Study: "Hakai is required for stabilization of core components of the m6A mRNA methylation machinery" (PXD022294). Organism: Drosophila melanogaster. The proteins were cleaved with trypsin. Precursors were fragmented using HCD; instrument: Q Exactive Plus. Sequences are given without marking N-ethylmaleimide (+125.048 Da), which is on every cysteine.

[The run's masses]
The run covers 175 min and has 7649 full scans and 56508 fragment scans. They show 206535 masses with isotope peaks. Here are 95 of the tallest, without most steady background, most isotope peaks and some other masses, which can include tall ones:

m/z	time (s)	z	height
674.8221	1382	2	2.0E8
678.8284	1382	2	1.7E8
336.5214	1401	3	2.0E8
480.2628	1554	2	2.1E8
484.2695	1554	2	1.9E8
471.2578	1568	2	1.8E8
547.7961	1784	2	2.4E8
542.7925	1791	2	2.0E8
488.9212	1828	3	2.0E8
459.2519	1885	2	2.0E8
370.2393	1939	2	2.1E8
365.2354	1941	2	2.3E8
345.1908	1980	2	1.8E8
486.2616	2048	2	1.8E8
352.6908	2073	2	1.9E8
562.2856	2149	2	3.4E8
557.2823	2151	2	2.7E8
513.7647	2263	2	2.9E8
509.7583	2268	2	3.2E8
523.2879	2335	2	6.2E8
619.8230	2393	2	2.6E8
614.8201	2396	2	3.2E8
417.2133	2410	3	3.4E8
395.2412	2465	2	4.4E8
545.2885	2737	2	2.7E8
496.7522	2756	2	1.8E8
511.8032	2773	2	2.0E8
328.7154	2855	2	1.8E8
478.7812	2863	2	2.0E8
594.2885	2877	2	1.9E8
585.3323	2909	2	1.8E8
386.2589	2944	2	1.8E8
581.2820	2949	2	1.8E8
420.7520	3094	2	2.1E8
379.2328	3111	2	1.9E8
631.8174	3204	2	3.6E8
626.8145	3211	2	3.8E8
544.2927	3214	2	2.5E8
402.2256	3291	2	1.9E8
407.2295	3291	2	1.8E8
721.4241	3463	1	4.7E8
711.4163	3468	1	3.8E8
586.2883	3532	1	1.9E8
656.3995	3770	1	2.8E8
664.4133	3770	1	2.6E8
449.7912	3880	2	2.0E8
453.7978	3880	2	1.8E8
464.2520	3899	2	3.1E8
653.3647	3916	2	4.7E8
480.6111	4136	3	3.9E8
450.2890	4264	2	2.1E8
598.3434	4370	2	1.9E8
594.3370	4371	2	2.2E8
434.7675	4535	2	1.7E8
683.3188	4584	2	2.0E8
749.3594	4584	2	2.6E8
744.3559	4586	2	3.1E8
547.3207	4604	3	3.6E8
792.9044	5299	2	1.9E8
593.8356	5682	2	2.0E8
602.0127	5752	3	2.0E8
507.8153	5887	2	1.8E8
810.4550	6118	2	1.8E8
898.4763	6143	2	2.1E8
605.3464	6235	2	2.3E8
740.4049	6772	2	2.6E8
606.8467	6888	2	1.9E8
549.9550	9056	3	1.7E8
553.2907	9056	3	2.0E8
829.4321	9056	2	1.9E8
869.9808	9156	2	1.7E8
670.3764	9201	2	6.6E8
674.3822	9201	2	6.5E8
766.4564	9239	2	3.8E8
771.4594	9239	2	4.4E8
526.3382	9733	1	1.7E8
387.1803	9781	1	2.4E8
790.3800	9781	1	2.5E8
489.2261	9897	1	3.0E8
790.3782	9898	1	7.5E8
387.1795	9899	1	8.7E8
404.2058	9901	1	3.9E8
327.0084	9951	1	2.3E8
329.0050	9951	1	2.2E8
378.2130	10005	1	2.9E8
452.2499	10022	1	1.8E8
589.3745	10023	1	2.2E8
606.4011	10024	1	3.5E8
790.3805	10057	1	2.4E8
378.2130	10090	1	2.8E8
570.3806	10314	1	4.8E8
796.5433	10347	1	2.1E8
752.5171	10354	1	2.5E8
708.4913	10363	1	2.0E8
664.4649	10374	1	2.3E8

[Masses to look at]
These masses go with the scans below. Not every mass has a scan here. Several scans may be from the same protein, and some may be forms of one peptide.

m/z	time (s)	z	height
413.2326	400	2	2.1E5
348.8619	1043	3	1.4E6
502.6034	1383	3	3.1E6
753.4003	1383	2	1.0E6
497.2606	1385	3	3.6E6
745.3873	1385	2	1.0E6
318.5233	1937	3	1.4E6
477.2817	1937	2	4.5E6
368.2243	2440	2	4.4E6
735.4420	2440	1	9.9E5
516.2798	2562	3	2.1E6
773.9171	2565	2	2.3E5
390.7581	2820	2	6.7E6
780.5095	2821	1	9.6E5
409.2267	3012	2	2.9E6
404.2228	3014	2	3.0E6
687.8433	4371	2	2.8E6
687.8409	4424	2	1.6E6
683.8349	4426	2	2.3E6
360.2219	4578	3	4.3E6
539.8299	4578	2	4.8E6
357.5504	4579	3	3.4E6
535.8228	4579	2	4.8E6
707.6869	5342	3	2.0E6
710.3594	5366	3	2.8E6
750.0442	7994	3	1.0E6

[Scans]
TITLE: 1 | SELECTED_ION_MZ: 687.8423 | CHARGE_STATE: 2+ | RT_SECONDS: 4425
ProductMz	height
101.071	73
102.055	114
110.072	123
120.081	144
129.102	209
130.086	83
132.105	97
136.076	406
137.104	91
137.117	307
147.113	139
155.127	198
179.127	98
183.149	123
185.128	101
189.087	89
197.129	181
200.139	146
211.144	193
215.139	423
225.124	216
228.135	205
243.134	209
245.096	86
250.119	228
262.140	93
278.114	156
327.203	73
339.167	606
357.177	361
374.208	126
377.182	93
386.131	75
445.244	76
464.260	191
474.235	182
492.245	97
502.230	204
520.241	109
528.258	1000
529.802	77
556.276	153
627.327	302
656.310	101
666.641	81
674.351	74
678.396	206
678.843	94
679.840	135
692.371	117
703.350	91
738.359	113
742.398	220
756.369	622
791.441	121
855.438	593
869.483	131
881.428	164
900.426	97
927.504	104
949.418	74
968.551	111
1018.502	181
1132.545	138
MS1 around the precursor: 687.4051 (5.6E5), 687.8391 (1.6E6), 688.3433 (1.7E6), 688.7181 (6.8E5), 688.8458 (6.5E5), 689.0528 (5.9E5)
Top candidate: ELNYVEVPM[+15.9949]EK[+8.0142]
Est. probability: 99%
From: U3 small nucleolar RNA-associated protein 18 homolog (wcd, Q9V7P1)
Identified fragments:
102.055: a1+
136.076: immonium Y
137.117: y1-H2O+
155.127: y1+
197.129: int. VP
200.139: int. LN-CO
215.139: a2+
225.124: b2-H2O+
228.135: int. LN
243.134: b2+
245.096: int. PM[+15.9949]
250.119: int. NY-CO
278.114: int. NY
339.167: b3-H2O+
357.177: b3+
377.182: int. NYV
464.260: y4-CH4SO+
492.245: a4+
502.230: b4-H2O+
520.241: b4+
528.258: y4+
627.327: y5+
692.371: y6-CH4SO+
738.359: y6-H2O+
756.369: y6+
791.441: y7-CH4SO+
855.438: y7+
1018.502: y8+
1132.545: y9+

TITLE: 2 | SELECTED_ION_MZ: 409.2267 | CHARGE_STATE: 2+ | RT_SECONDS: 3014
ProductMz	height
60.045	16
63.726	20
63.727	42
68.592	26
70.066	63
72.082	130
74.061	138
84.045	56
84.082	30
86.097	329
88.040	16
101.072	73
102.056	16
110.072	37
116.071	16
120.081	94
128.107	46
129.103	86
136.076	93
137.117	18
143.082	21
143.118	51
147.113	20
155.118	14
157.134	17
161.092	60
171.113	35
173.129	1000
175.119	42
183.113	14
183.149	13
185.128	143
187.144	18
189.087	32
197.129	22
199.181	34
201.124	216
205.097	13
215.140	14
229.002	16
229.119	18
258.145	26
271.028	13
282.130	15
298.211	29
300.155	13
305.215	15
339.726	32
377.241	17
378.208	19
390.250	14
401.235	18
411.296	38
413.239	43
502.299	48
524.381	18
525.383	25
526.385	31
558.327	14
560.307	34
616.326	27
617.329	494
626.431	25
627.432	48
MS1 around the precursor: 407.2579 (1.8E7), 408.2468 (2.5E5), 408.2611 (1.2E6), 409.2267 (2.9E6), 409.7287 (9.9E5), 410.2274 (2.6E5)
Top candidate: TVGFIDR[+10.0083]
Est. probability: 98%
From: U3 small nucleolar RNA-associated protein 18 homolog (wcd, Q9V7P1)
Identified fragments:
72.082: immonium V
74.061: a1+
86.097: immonium L/I
88.040: immonium D
120.081: immonium F
173.129: a2+
183.113: b2-H2O+
185.128: y1+
201.124: b2+
205.097: int. GF
229.119: int. ID
258.145: b3+
300.155: y2+
413.239: y3+
560.307: y4+
617.329: y5+

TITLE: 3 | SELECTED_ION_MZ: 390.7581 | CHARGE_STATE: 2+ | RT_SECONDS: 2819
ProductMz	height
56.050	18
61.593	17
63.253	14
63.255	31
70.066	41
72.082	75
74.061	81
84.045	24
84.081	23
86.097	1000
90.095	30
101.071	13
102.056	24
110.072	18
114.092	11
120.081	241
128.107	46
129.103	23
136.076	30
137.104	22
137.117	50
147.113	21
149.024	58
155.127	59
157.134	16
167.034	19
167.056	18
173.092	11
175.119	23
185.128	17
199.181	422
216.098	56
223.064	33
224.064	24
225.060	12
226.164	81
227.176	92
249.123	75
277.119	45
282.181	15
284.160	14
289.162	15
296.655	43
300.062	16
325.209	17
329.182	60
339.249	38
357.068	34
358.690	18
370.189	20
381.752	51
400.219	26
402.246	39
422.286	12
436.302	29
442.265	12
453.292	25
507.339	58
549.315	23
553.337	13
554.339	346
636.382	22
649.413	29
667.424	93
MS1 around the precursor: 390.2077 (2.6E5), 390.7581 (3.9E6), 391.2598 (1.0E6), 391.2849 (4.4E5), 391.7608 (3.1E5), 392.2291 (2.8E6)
Top candidate: LLTNLAK[+8.0142]
Est. probability: 99%
From: U3 small nucleolar RNA-associated protein 18 homolog (wcd, Q9V7P1)
Identified fragments:
74.061: immonium T
86.097: immonium L/I
137.117: y1-H2O+
155.127: y1+
157.134: int. LA-CO
185.128: int. LA
199.181: a2+
216.098: int. TN
226.164: y2+
227.176: b2+
325.209: y6-H2O++
329.182: int. LTN
339.249: y3+
381.752: p-H2O++
400.219: int. TNLA
442.265: b4+
453.292: y4+
554.339: y5+
649.413: y6-H2O+
667.424: y6+

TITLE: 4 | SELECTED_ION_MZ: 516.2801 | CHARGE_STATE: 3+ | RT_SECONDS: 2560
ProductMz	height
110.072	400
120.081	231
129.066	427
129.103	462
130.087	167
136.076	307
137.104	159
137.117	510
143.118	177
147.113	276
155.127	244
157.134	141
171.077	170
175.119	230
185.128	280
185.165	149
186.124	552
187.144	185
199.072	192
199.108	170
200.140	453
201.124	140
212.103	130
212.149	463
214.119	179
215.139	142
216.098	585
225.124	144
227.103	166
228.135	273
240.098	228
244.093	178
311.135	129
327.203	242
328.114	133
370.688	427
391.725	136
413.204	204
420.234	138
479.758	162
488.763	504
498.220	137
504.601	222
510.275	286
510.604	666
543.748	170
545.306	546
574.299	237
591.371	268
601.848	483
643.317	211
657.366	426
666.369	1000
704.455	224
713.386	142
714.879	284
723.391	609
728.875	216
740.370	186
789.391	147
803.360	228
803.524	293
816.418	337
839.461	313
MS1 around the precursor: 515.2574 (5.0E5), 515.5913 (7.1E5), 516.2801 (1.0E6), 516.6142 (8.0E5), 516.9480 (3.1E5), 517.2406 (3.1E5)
Top candidate: TNELLHSFK[+8.0142]QEGK[+8.0142]
Est. probability: 99%
From: U3 small nucleolar RNA-associated protein 18 homolog (wcd, Q9V7P1)
Identified fragments:
110.072: immonium H
120.081: immonium F
137.117: y1-H2O+
155.127: y1+
199.072: b2-NH3+
212.149: y2+
216.098: b2+
244.093: int. NE
328.114: b3-NH3+
420.234: y7++
479.758: y8-H2O++
488.763: y8++
510.275: p-H2O+++
510.604: p-NH3+++
545.306: y9++
601.848: y10++
657.366: y11-H2O++
666.369: y11++
714.879: y12-NH3++
723.391: y12++
839.461: y7+

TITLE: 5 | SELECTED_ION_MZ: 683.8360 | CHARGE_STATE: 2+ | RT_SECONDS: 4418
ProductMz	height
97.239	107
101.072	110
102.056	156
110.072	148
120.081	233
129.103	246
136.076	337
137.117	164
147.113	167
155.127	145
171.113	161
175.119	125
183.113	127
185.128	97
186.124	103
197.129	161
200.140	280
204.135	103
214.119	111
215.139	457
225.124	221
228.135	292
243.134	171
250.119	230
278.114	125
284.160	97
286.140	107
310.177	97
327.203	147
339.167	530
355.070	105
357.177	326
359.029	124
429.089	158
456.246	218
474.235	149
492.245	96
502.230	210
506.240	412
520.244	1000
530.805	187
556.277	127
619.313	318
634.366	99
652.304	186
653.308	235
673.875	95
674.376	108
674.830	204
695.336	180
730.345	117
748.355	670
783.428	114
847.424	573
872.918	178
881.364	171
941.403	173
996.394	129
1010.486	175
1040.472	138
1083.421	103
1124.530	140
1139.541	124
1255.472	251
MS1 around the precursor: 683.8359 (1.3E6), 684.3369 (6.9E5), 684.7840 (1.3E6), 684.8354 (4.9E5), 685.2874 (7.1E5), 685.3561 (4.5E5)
Relative to scan 1, the neutral mass is about 8.01 Da lighter. The peaks in common include that scan's b2+, b3+ and b4+. Moved by the same mass: that scan's y1+ to 147.113, y8+ to 1010.486, y9+ to 1124.530.
Top candidate: ELNYVEVPM[+15.9949]EK
Est. probability: 99%
From: U3 small nucleolar RNA-associated protein 18 homolog (wcd, Q9V7P1)
Identified fragments:
102.056: a1+
129.103: y1-H2O+
136.076: immonium Y
147.113: y1+
197.129: int. VP
200.140: int. LN-CO
215.139: a2+
225.124: b2-H2O+
228.135: int. LN
243.134: b2+
250.119: int. NY-CO
278.114: int. NY
339.167: b3-H2O+
357.177: b3+
456.246: y4-CH4SO+
492.245: a4+
502.230: b4-H2O+
520.244: b4+
619.313: b5+
674.830: p-H2O++
730.345: b6-H2O+
748.355: b6+
783.428: y7-CH4SO+
847.424: b7+
1010.486: y8+
1124.530: y9+
Likely interfering peptide: IGDSDCFPM[+15.9949]SR (2+, m/z 684.78): b2+ 171.113, y1+ 175.119, b3+ 286.140, y4+ 506.240, y5+ 653.308, y6+ 881.364, y7+ 996.394, y8+ 1083.421, y10+ 1255.472

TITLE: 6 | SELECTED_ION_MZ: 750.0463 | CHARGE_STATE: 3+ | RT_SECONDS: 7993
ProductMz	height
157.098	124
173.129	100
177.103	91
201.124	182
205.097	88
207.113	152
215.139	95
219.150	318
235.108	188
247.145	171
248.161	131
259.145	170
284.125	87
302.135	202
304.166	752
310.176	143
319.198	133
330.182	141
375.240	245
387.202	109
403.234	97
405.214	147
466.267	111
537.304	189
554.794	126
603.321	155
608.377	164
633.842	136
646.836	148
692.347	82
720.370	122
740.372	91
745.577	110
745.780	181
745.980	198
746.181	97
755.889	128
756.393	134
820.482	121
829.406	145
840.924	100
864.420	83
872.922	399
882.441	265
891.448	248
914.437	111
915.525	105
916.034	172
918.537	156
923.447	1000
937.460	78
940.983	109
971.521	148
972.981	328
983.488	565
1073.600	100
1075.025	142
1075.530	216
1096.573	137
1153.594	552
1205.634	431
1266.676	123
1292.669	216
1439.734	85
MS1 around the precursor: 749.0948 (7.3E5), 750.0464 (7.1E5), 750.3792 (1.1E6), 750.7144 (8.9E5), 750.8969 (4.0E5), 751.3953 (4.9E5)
Top candidate: VGFVTSM[+15.9949]AFSPHSSFLAFATK
Est. probability: 99%
From: U3 small nucleolar RNA-associated protein 18 homolog (wcd, Q9V7P1)
Identified fragments:
157.098: b2+
173.129: int. VT-CO
177.103: int. GF-CO
201.124: int. VT
205.097: int. GF
207.113: int. FS-CO
219.150: int. FV-CO
235.108: int. FS
247.145: int. FV
248.161: y2+
304.166: b3+
319.198: y3+
375.240: a4+
403.234: b4+
405.214: int. GFVT
466.267: y4+
537.304: y5+
554.794: y10++
603.321: y11++
646.836: y12++
720.370: y13++
755.889: y14++
756.393: y14++ 13C
829.406: y15++
840.924: y16-CH4SO++
872.922: y16++
891.448: y17-CH4SO++
914.437: y17-H2O++
923.447: y17++
940.983: y18-CH4SO++
971.521: y9+
972.981: y18++
1075.025: y20++
1075.530: y20++ 13C
1205.634: y11+
1292.669: y12+
1439.734: y13+

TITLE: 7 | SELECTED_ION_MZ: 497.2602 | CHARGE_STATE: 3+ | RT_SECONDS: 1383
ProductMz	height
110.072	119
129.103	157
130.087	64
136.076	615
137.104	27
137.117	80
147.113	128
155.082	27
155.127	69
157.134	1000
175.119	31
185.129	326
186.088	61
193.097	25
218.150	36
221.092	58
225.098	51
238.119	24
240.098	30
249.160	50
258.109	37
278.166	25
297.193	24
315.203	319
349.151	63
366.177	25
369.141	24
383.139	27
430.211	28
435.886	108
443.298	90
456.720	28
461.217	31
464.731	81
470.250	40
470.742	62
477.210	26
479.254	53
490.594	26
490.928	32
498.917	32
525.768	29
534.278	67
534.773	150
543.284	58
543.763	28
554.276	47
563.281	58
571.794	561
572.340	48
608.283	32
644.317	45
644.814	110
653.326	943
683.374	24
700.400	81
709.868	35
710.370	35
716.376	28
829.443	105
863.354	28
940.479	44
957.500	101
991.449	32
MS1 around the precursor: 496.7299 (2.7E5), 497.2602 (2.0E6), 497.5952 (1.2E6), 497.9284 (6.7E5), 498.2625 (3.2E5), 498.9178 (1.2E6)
Top candidate: ALYGQQEQEKPAK
Est. probability: 99%
From: U3 small nucleolar RNA-associated protein 18 homolog (wcd, Q9V7P1)
Identified fragments:
129.103: y1-H2O+
130.087: y1-NH3+
136.076: immonium Y
147.113: y1+
157.134: a2+
185.129: b2+
186.088: int. GQ
193.097: int. YG-CO
218.150: y2+
221.092: int. YG
240.098: int. QE-H2O
258.109: int. QE
297.193: y3-H2O+
315.203: y3+
349.151: int. YGQ
435.886: y11+++
443.298: y4+
470.250: y8-H2O++
470.742: y8-NH3++
477.210: int. YGQQ
479.254: y8++
534.278: y9-H2O++
534.773: y9-NH3++
543.284: y9++
563.281: y10-NH3++
571.794: y10++
572.340: y5+
644.317: y11-H2O++
644.814: y11-NH3++
653.326: y11++
683.374: y6-NH3+
700.400: y6+
709.868: y12++
710.370: y12++ 13C
829.443: y7+
940.479: y8-NH3+
957.500: y8+

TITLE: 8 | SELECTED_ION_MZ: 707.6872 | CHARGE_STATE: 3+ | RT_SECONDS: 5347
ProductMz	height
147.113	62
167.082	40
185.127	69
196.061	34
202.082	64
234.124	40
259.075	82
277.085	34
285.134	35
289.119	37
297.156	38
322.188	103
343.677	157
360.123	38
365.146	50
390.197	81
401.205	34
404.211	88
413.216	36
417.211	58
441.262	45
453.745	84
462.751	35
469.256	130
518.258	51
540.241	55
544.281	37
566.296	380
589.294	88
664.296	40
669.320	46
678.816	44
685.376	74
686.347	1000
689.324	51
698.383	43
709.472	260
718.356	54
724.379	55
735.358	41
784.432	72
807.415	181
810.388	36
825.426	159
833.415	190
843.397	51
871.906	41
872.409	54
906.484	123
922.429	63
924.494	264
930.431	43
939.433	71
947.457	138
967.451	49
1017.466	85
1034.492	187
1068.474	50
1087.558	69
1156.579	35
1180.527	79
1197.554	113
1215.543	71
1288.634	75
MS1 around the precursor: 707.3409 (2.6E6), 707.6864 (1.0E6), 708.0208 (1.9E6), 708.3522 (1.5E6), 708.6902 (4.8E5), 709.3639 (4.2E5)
Top candidate: LAHFPSATVYSNFPAQNEK
Est. probability: 99%
From: U3 small nucleolar RNA-associated protein 18 homolog (wcd, Q9V7P1)
Identified fragments:
147.113: y1+
185.127: b2+
202.082: int. SN
285.134: int. HF
297.156: int. PAQ
322.188: b3+
343.677: y6++
365.146: int. YSN
390.197: y3+
404.211: b8-H2O++
413.216: b8++
417.211: y7++
441.262: a4+
453.745: b9-H2O++
462.751: b9++
469.256: b4+
518.258: y4+
540.241: int. PAQNE
544.281: b10++
589.294: y5+
669.320: y6-NH3+
686.347: y6+
718.356: b13++
724.379: b7+
807.415: b8-H2O+
825.426: b8+
833.415: y7+
906.484: b9-H2O+
924.494: b9+
930.431: y8-NH3+
947.457: y8+
1017.466: y9-NH3+
1034.492: y9+
1087.558: b10+
1156.579: b11-H2O+
1180.527: y10-NH3+
1197.554: y10+
1288.634: b12+

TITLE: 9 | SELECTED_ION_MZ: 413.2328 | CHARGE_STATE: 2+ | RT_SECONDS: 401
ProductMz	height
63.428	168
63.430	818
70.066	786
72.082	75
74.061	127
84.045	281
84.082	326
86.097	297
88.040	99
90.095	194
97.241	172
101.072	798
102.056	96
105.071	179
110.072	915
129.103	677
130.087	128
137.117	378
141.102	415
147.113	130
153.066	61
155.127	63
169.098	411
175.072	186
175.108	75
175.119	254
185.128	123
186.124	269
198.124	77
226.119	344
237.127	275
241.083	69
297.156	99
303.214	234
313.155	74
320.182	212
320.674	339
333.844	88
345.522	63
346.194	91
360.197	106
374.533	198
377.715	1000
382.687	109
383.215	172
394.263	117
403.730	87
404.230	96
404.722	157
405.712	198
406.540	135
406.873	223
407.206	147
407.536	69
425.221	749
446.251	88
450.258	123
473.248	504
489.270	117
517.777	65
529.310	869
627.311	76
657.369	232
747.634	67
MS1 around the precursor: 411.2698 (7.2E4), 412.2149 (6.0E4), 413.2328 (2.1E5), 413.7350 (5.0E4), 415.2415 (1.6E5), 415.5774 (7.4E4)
Top candidate: APQPEKR
Est. probability: 65%
Other possibilities: none of these (35%)
From: U3 small nucleolar RNA-associated protein 18 homolog (wcd, Q9V7P1), if the peptide is right
Identified fragments:
70.066: immonium P
84.045: immonium E-H2O
84.082: immonium K-NH3
101.072: immonium Q
102.056: immonium E
141.102: a2+
169.098: b2+
175.119: y1+
297.156: b3+
303.214: y2+
320.182: y5-H2O++
320.674: y5-NH3++
377.715: y6++
404.230: p-H2O++
404.722: p-NH3++
529.310: y4+
657.369: y5+

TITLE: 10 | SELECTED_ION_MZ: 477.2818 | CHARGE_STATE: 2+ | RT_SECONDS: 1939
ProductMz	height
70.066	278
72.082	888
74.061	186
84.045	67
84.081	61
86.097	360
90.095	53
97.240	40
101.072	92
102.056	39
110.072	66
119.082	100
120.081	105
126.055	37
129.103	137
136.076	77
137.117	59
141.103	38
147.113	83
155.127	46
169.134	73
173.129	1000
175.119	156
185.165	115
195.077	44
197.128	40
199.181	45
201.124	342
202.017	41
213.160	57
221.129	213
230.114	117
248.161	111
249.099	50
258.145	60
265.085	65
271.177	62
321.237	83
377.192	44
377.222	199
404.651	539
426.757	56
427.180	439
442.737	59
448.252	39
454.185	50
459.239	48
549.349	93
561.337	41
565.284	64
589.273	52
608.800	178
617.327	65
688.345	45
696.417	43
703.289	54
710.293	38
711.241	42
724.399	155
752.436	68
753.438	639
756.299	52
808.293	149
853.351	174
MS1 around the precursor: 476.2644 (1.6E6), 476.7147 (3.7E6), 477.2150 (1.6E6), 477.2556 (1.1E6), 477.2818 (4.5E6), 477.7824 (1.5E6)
Against scan 2, this peptide measures about 136.11 Da heavier. Shared peaks include scan 2's b2+ and b3+. Shifted by that mass: scan 2's y1+ to 321.237 (y2+ here), y3+ to 549.349 (y4+ here), y4+ to 696.417 (y5+ here), y5+ to 753.438 (y6+ here).
Top candidate: TVGFIDR[+10.0083]K[+8.0142]
Est. probability: 99%
From: U3 small nucleolar RNA-associated protein 18 homolog (wcd, Q9V7P1)
Identified fragments:
72.082: immonium V
74.061: a1+
86.097: immonium L/I
120.081: immonium F
137.117: y1-H2O+
155.127: y1+
173.129: a2+
201.124: b2+
258.145: b3+
321.237: y2+
377.222: y6++
426.757: y7++
549.349: y4+
696.417: y5+
753.438: y6+

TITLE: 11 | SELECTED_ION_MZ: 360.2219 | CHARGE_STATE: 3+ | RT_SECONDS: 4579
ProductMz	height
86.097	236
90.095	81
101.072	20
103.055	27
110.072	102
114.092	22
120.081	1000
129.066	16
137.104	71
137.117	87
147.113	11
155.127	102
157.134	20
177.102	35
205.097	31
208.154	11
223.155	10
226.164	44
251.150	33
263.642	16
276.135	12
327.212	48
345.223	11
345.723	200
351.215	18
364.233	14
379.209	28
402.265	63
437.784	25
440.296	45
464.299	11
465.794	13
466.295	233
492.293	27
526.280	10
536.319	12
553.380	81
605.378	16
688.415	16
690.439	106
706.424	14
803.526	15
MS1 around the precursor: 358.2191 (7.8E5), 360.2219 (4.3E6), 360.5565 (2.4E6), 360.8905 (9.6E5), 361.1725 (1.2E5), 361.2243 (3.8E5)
Top candidate: FGAIHLLTAK[+8.0142]
Est. probability: 99%
From: U3 small nucleolar RNA-associated protein 18 homolog (wcd, Q9V7P1)
Identified fragments:
86.097: immonium L/I
101.072: int. GA-CO
110.072: immonium H
120.081: immonium F
129.066: int. GA
137.117: y1-H2O+
155.127: y1+
177.102: a2+
205.097: b2+
208.154: y2-H2O+
223.155: int. IH-CO
226.164: y2+
251.150: int. IH
263.642: b5++
276.135: b3+
327.212: y3+
345.723: y6++
364.233: int. IHL
379.209: int. GAIH
402.265: y7++
437.784: y8++
440.296: y4+
466.295: y9++
526.280: b5+
553.380: y5+
690.439: y6+
803.526: y7+

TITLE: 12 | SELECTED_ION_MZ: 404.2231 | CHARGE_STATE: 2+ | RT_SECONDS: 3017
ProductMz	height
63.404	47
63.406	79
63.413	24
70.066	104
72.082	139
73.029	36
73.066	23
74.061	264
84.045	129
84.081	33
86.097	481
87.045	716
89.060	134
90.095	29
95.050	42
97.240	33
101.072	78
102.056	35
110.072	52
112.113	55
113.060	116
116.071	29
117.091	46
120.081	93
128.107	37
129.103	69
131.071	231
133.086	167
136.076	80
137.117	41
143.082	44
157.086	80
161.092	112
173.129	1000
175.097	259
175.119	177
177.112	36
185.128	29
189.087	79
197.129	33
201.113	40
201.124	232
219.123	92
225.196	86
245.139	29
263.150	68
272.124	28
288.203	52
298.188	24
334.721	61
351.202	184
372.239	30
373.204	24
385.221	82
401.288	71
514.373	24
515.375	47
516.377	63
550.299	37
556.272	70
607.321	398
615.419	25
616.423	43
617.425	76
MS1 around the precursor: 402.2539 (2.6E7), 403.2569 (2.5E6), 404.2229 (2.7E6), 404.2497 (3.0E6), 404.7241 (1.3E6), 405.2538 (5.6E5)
Relative to scan 2, the neutral mass is about 10.01 Da lighter. Recurring here: that scan's b2+. Moved by the same mass: scan 2's y1+ to 175.119, y4+ to 550.299, y5+ to 607.321.
Top candidate: TVGFIDR
Est. probability: 80%
Other possibilities: none of these (20%)
From: U3 small nucleolar RNA-associated protein 18 homolog (wcd, Q9V7P1), if the peptide is right
Identified fragments:
72.082: immonium V
74.061: a1+
86.097: immonium L/I
120.081: immonium F
173.129: a2+
175.119: y1+
201.124: b2+
385.221: y3-H2O+
550.299: y4+
607.321: y5+

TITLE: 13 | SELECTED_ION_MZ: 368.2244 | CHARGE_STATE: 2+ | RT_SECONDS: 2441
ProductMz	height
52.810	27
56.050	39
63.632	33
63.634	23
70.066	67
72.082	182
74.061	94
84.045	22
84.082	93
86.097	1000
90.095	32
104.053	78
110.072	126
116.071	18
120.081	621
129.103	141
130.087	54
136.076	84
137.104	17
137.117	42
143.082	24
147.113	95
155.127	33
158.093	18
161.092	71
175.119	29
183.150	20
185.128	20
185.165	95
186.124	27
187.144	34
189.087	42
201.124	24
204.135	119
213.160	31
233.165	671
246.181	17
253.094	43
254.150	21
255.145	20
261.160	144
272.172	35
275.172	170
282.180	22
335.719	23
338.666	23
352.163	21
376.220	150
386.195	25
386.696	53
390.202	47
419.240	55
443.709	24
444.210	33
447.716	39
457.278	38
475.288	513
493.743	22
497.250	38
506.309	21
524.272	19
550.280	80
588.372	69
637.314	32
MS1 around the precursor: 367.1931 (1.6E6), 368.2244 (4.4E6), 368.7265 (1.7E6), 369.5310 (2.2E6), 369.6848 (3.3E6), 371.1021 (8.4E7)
Top candidate: FIVTAGK
Est. probability: 99%
From: U3 small nucleolar RNA-associated protein 18 homolog (wcd, Q9V7P1)
Identified fragments:
72.082: immonium V
74.061: immonium T
84.082: immonium K-NH3
86.097: immonium L/I
120.081: immonium F
129.103: y1-H2O+
130.087: y1-NH3+
147.113: y1+
185.165: int. IV-CO
186.124: y2-H2O+
201.124: int. VT
204.135: y2+
213.160: int. IV
233.165: a2+
261.160: b2+
275.172: y3+
376.220: y4+
457.278: y5-H2O+
475.288: y5+
588.372: y6+

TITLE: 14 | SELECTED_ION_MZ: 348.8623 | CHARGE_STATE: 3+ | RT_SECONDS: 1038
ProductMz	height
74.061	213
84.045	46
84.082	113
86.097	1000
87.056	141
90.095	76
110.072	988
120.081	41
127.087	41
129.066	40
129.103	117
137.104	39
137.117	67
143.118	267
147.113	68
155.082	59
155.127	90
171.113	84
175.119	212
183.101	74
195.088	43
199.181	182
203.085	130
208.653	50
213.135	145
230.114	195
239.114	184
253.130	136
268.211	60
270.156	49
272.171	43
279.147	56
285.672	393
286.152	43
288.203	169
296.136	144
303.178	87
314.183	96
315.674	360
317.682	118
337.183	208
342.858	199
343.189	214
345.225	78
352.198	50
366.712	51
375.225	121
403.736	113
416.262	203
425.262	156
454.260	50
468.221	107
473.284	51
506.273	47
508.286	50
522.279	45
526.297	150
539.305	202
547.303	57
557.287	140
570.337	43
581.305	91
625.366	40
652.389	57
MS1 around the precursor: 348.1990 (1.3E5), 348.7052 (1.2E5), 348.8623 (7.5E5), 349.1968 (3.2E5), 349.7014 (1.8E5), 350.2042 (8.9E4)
Top candidate: HTGPLNHLR
Est. probability: 99%
From: U3 small nucleolar RNA-associated protein 18 homolog (wcd, Q9V7P1)
Identified fragments:
74.061: immonium T
86.097: immonium L/I
87.056: immonium N
110.072: immonium H
127.087: int. GP-CO
155.082: int. GP
175.119: y1+
213.135: y3++
239.114: b2+
270.156: y4++
288.203: y2+
296.136: b3+
303.178: y8+++
342.858: p-H2O+++
343.189: p-NH3+++
366.712: y6-NH3++
375.225: y6++
403.736: y7++
425.262: y3+
454.260: y8++
506.273: b5+
522.279: y4-NH3+
539.305: y4+
652.389: y5+

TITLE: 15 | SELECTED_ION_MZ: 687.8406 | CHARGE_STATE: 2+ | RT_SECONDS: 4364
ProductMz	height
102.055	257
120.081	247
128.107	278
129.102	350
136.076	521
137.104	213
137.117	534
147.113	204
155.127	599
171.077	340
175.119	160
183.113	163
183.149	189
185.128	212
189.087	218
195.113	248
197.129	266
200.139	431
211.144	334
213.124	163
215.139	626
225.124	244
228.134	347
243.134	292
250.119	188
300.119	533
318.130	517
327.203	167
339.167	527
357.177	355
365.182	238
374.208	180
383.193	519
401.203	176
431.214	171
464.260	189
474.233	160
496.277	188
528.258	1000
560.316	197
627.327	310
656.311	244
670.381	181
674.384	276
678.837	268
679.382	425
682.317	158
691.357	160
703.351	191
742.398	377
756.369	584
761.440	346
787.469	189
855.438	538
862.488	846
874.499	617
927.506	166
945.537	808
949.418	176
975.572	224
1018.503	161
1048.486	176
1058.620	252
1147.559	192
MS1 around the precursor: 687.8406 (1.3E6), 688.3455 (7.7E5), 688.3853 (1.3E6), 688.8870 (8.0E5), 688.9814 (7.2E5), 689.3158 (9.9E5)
Same precursor as scan 1. Shared peaks include scan 1's b2+, b3+, y1+, y4+, y5+, y6+, y7+ and y8+.
Top candidate: ELNYVEVPM[+15.9949]EK[+8.0142]
Est. probability: 99%
From: U3 small nucleolar RNA-associated protein 18 homolog (wcd, Q9V7P1)
Identified fragments:
102.055: a1+
136.076: immonium Y
137.117: y1-H2O+
155.127: y1+
215.139: a2+
225.124: b2-H2O+
243.134: b2+
339.167: b3-H2O+
357.177: b3+
464.260: y4-CH4SO+
528.258: y4+
627.327: y5+
678.837: p-H2O++
756.369: y6+
855.438: y7+
1018.503: y8+

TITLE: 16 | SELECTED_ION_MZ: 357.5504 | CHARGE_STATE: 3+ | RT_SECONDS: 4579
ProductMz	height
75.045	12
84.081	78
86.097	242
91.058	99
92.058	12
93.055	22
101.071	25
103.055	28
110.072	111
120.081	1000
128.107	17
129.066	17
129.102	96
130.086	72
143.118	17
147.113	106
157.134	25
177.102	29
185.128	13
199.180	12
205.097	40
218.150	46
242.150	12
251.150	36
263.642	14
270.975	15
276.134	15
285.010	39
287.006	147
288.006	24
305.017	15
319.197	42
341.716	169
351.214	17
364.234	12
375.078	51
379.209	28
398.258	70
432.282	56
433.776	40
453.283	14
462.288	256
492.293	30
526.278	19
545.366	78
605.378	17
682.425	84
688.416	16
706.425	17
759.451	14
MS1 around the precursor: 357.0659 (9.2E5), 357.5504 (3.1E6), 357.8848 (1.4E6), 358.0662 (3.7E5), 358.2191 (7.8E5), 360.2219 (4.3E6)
Compared with scan 11, the neutral mass is about 8.01 Da lighter. The peaks in common include scan 11's b2+, b3+, b5+ and b5++. Shifted by that mass: scan 11's y1+ to 147.113, y2+ to 218.150, y3+ to 319.197, y4+ to 432.282, y5+ to 545.366.
Top candidate: FGAIHLLTAK
Est. probability: 99%
From: U3 small nucleolar RNA-associated protein 18 homolog (wcd, Q9V7P1)
Identified fragments:
84.081: immonium K-NH3
86.097: immonium L/I
101.071: int. GA-CO
110.072: immonium H
120.081: immonium F
129.066: int. GA
129.102: y1-H2O+
130.086: y1-NH3+
147.113: y1+
157.134: int. AI-CO
177.102: a2+
185.128: int. AI
205.097: b2+
218.150: y2+
242.150: int. GAI
251.150: int. IH
263.642: b5++
276.134: b3+
319.197: y3+
341.716: y6++
364.234: int. IHL
379.209: int. GAIH
398.258: y7++
432.282: y4+
433.776: y8++
453.283: y9-H2O++
462.288: y9++
526.278: b5+
545.366: y5+
682.425: y6+

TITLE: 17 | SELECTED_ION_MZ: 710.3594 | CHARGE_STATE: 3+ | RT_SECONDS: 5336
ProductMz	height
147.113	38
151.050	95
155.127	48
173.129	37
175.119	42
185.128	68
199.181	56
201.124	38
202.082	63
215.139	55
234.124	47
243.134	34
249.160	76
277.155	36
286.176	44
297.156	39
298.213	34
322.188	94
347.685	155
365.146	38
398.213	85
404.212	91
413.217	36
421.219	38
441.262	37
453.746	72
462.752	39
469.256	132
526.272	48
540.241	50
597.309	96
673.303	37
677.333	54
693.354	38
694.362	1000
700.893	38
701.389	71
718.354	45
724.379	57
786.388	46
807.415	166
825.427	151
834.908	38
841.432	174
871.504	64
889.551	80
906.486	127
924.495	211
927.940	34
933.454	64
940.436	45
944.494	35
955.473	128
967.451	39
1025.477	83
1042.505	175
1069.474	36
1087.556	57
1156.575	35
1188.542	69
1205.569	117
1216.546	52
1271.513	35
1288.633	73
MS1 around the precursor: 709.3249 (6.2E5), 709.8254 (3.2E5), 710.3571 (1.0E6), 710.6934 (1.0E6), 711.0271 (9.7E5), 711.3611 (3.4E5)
Relative to scan 8, the neutral mass is about 8.02 Da heavier. Shared peaks include that scan's b7+, b8+, b8++, b9+, b9++, b10+, b12+ and b13++. Shifted by that mass: scan 8's y1+ to 155.127, y3+ to 398.213, y4+ to 526.272, y5+ to 597.309, y6+ to 694.362.
Top candidate: LAHFPSATVYSNFPAQNEK[+8.0142]
Est. probability: 99%
From: U3 small nucleolar RNA-associated protein 18 homolog (wcd, Q9V7P1)
Identified fragments:
155.127: y1+
173.129: int. TV-CO
185.128: b2+
201.124: int. TV
202.082: int. SN
297.156: int. PAQ
322.188: b3+
347.685: y6++
365.146: int. YSN
398.213: y3+
404.212: b8-H2O++
413.217: b8++
421.219: y7++
441.262: a4+
453.746: b9-H2O++
462.752: b9++
469.256: b4+
526.272: y4+
540.241: int. PAQNE
597.309: y5+
677.333: y6-NH3+
694.362: y6+
718.354: b13++
724.379: b7+
807.415: b8-H2O+
825.427: b8+
841.432: y7+
906.486: b9-H2O+
924.495: b9+
955.473: y8+
1025.477: y9-NH3+
1042.505: y9+
1087.556: b10+
1156.575: b11-H2O+
1188.542: y10-NH3+
1205.569: y10+
1288.633: b12+

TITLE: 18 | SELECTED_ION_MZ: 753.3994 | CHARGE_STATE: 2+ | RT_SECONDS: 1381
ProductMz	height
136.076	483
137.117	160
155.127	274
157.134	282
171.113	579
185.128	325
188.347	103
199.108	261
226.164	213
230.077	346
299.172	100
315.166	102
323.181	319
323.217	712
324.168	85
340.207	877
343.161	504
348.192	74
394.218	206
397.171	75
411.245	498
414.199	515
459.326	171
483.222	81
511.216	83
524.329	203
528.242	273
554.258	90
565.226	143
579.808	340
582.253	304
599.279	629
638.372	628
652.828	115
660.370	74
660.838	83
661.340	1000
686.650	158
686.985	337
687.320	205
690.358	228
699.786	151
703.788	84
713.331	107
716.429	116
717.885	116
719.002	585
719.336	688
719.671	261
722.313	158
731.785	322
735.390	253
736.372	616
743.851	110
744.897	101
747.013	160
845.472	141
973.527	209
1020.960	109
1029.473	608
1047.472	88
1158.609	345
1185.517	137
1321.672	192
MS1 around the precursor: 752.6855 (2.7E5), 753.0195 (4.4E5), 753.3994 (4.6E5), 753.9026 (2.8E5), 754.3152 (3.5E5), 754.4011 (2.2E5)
Against scan 7, this peptide measures about 16.03 Da heavier. Recurring here: scan 7's b2+. Moved by the same mass, divided by the ion's charge: that scan's y4+ to 459.326, y6+ to 716.429, y7+ to 845.472, y8+ to 973.527, y10++ to 579.808.
Top candidate: ALYGQQEQEK[+8.0142]PAK[+8.0142]
Est. probability: 99%
From: U3 small nucleolar RNA-associated protein 18 homolog (wcd, Q9V7P1)
Identified fragments:
136.076: immonium Y
137.117: y1-H2O+
155.127: y1+
157.134: a2+
185.128: b2+
226.164: y2+
323.217: y3+
348.192: b3+
394.218: int. QEK[+8.0142]
459.326: y4+
579.808: y10++
652.828: y11-NH3++
716.429: y6+
717.885: y12++
845.472: y7+
973.527: y8+
1029.473: b9-H2O+
1047.472: b9+
1158.609: y10+
1321.672: y11+

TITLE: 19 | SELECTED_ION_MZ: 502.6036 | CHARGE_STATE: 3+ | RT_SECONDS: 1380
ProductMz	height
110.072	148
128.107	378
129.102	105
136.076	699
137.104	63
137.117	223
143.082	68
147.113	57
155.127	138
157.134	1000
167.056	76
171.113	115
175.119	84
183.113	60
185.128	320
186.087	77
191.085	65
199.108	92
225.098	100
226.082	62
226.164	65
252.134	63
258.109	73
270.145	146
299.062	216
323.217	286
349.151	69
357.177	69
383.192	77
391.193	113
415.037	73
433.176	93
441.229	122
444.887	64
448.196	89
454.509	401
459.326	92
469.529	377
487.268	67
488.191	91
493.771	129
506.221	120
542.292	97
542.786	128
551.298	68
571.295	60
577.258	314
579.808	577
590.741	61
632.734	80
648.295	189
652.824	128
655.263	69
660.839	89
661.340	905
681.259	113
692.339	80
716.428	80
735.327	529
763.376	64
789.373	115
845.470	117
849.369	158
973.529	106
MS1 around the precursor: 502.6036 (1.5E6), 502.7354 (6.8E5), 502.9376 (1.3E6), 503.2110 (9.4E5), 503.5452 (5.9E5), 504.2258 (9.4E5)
Same neutral mass as scan 18, at another charge and at about the same time. Recurring here: that scan's y1+, y2+, y3+, y4+, y6+, y7+, y8+ and y10++.
Top candidate: ALYGQQEQEK[+8.0142]PAK[+8.0142]
Est. probability: 99%
From: U3 small nucleolar RNA-associated protein 18 homolog (wcd, Q9V7P1)
Identified fragments:
136.076: immonium Y
137.117: y1-H2O+
155.127: y1+
157.134: a2+
185.128: b2+
186.087: int. GQ
226.164: y2+
258.109: int. QE
323.217: y3+
349.151: int. YGQ
441.229: y11+++
459.326: y4+
487.268: y8++
542.292: y9-H2O++
542.786: y9-NH3++
551.298: y9++
571.295: y10-NH3++
579.808: y10++
652.824: y11-NH3++
716.428: y6+
845.470: y7+
973.529: y8+

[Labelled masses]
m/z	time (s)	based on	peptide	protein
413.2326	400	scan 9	APQPEKR (uncertain)	wcd, if the peptide is right
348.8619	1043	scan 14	HTGPLNHLR	wcd
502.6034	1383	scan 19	ALYGQQEQEK[+8.0142]PAK[+8.0142]	wcd
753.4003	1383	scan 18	ALYGQQEQEK[+8.0142]PAK[+8.0142]	wcd
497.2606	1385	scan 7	ALYGQQEQEKPAK	wcd
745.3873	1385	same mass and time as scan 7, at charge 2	ALYGQQEQEKPAK	wcd
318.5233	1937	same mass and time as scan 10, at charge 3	TVGFIDR[+10.0083]K[+8.0142]	wcd
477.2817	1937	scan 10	TVGFIDR[+10.0083]K[+8.0142]	wcd
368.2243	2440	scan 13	FIVTAGK	wcd
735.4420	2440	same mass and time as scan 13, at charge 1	FIVTAGK	wcd
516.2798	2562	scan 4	TNELLHSFK[+8.0142]QEGK[+8.0142]	wcd
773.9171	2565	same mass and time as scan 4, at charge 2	TNELLHSFK[+8.0142]QEGK[+8.0142]	wcd
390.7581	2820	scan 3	LLTNLAK[+8.0142]	wcd
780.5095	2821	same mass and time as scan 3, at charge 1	LLTNLAK[+8.0142]	wcd
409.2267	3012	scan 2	TVGFIDR[+10.0083]	wcd
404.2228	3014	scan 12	TVGFIDR (uncertain)	wcd, if the peptide is right
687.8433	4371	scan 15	ELNYVEVPM[+15.9949]EK[+8.0142]	wcd
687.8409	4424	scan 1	ELNYVEVPM[+15.9949]EK[+8.0142]	wcd
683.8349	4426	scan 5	ELNYVEVPM[+15.9949]EK	wcd
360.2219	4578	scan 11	FGAIHLLTAK[+8.0142]	wcd
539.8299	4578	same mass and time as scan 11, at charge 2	FGAIHLLTAK[+8.0142]	wcd
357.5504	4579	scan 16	FGAIHLLTAK	wcd
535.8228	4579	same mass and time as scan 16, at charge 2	FGAIHLLTAK	wcd
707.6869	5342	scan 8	LAHFPSATVYSNFPAQNEK	wcd
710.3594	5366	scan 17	LAHFPSATVYSNFPAQNEK[+8.0142]	wcd
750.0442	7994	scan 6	VGFVTSM[+15.9949]AFSPHSSFLAFATK	wcd

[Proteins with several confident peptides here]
- Scans 1, 2, 3, 4, 5, 6, 7, 8, 10, 11, 13, 14, 15, 16, 17, 18 and 19: 11 peptides of U3 small nucleolar RNA-associated protein 18 homolog (wcd, Q9V7P1). These scans cover residues 18-30, 45-55, 64-70, 120-128, 172-179, 306-335 and 452-491 of its 506 residues. Scans 9 and 12 may belong here too.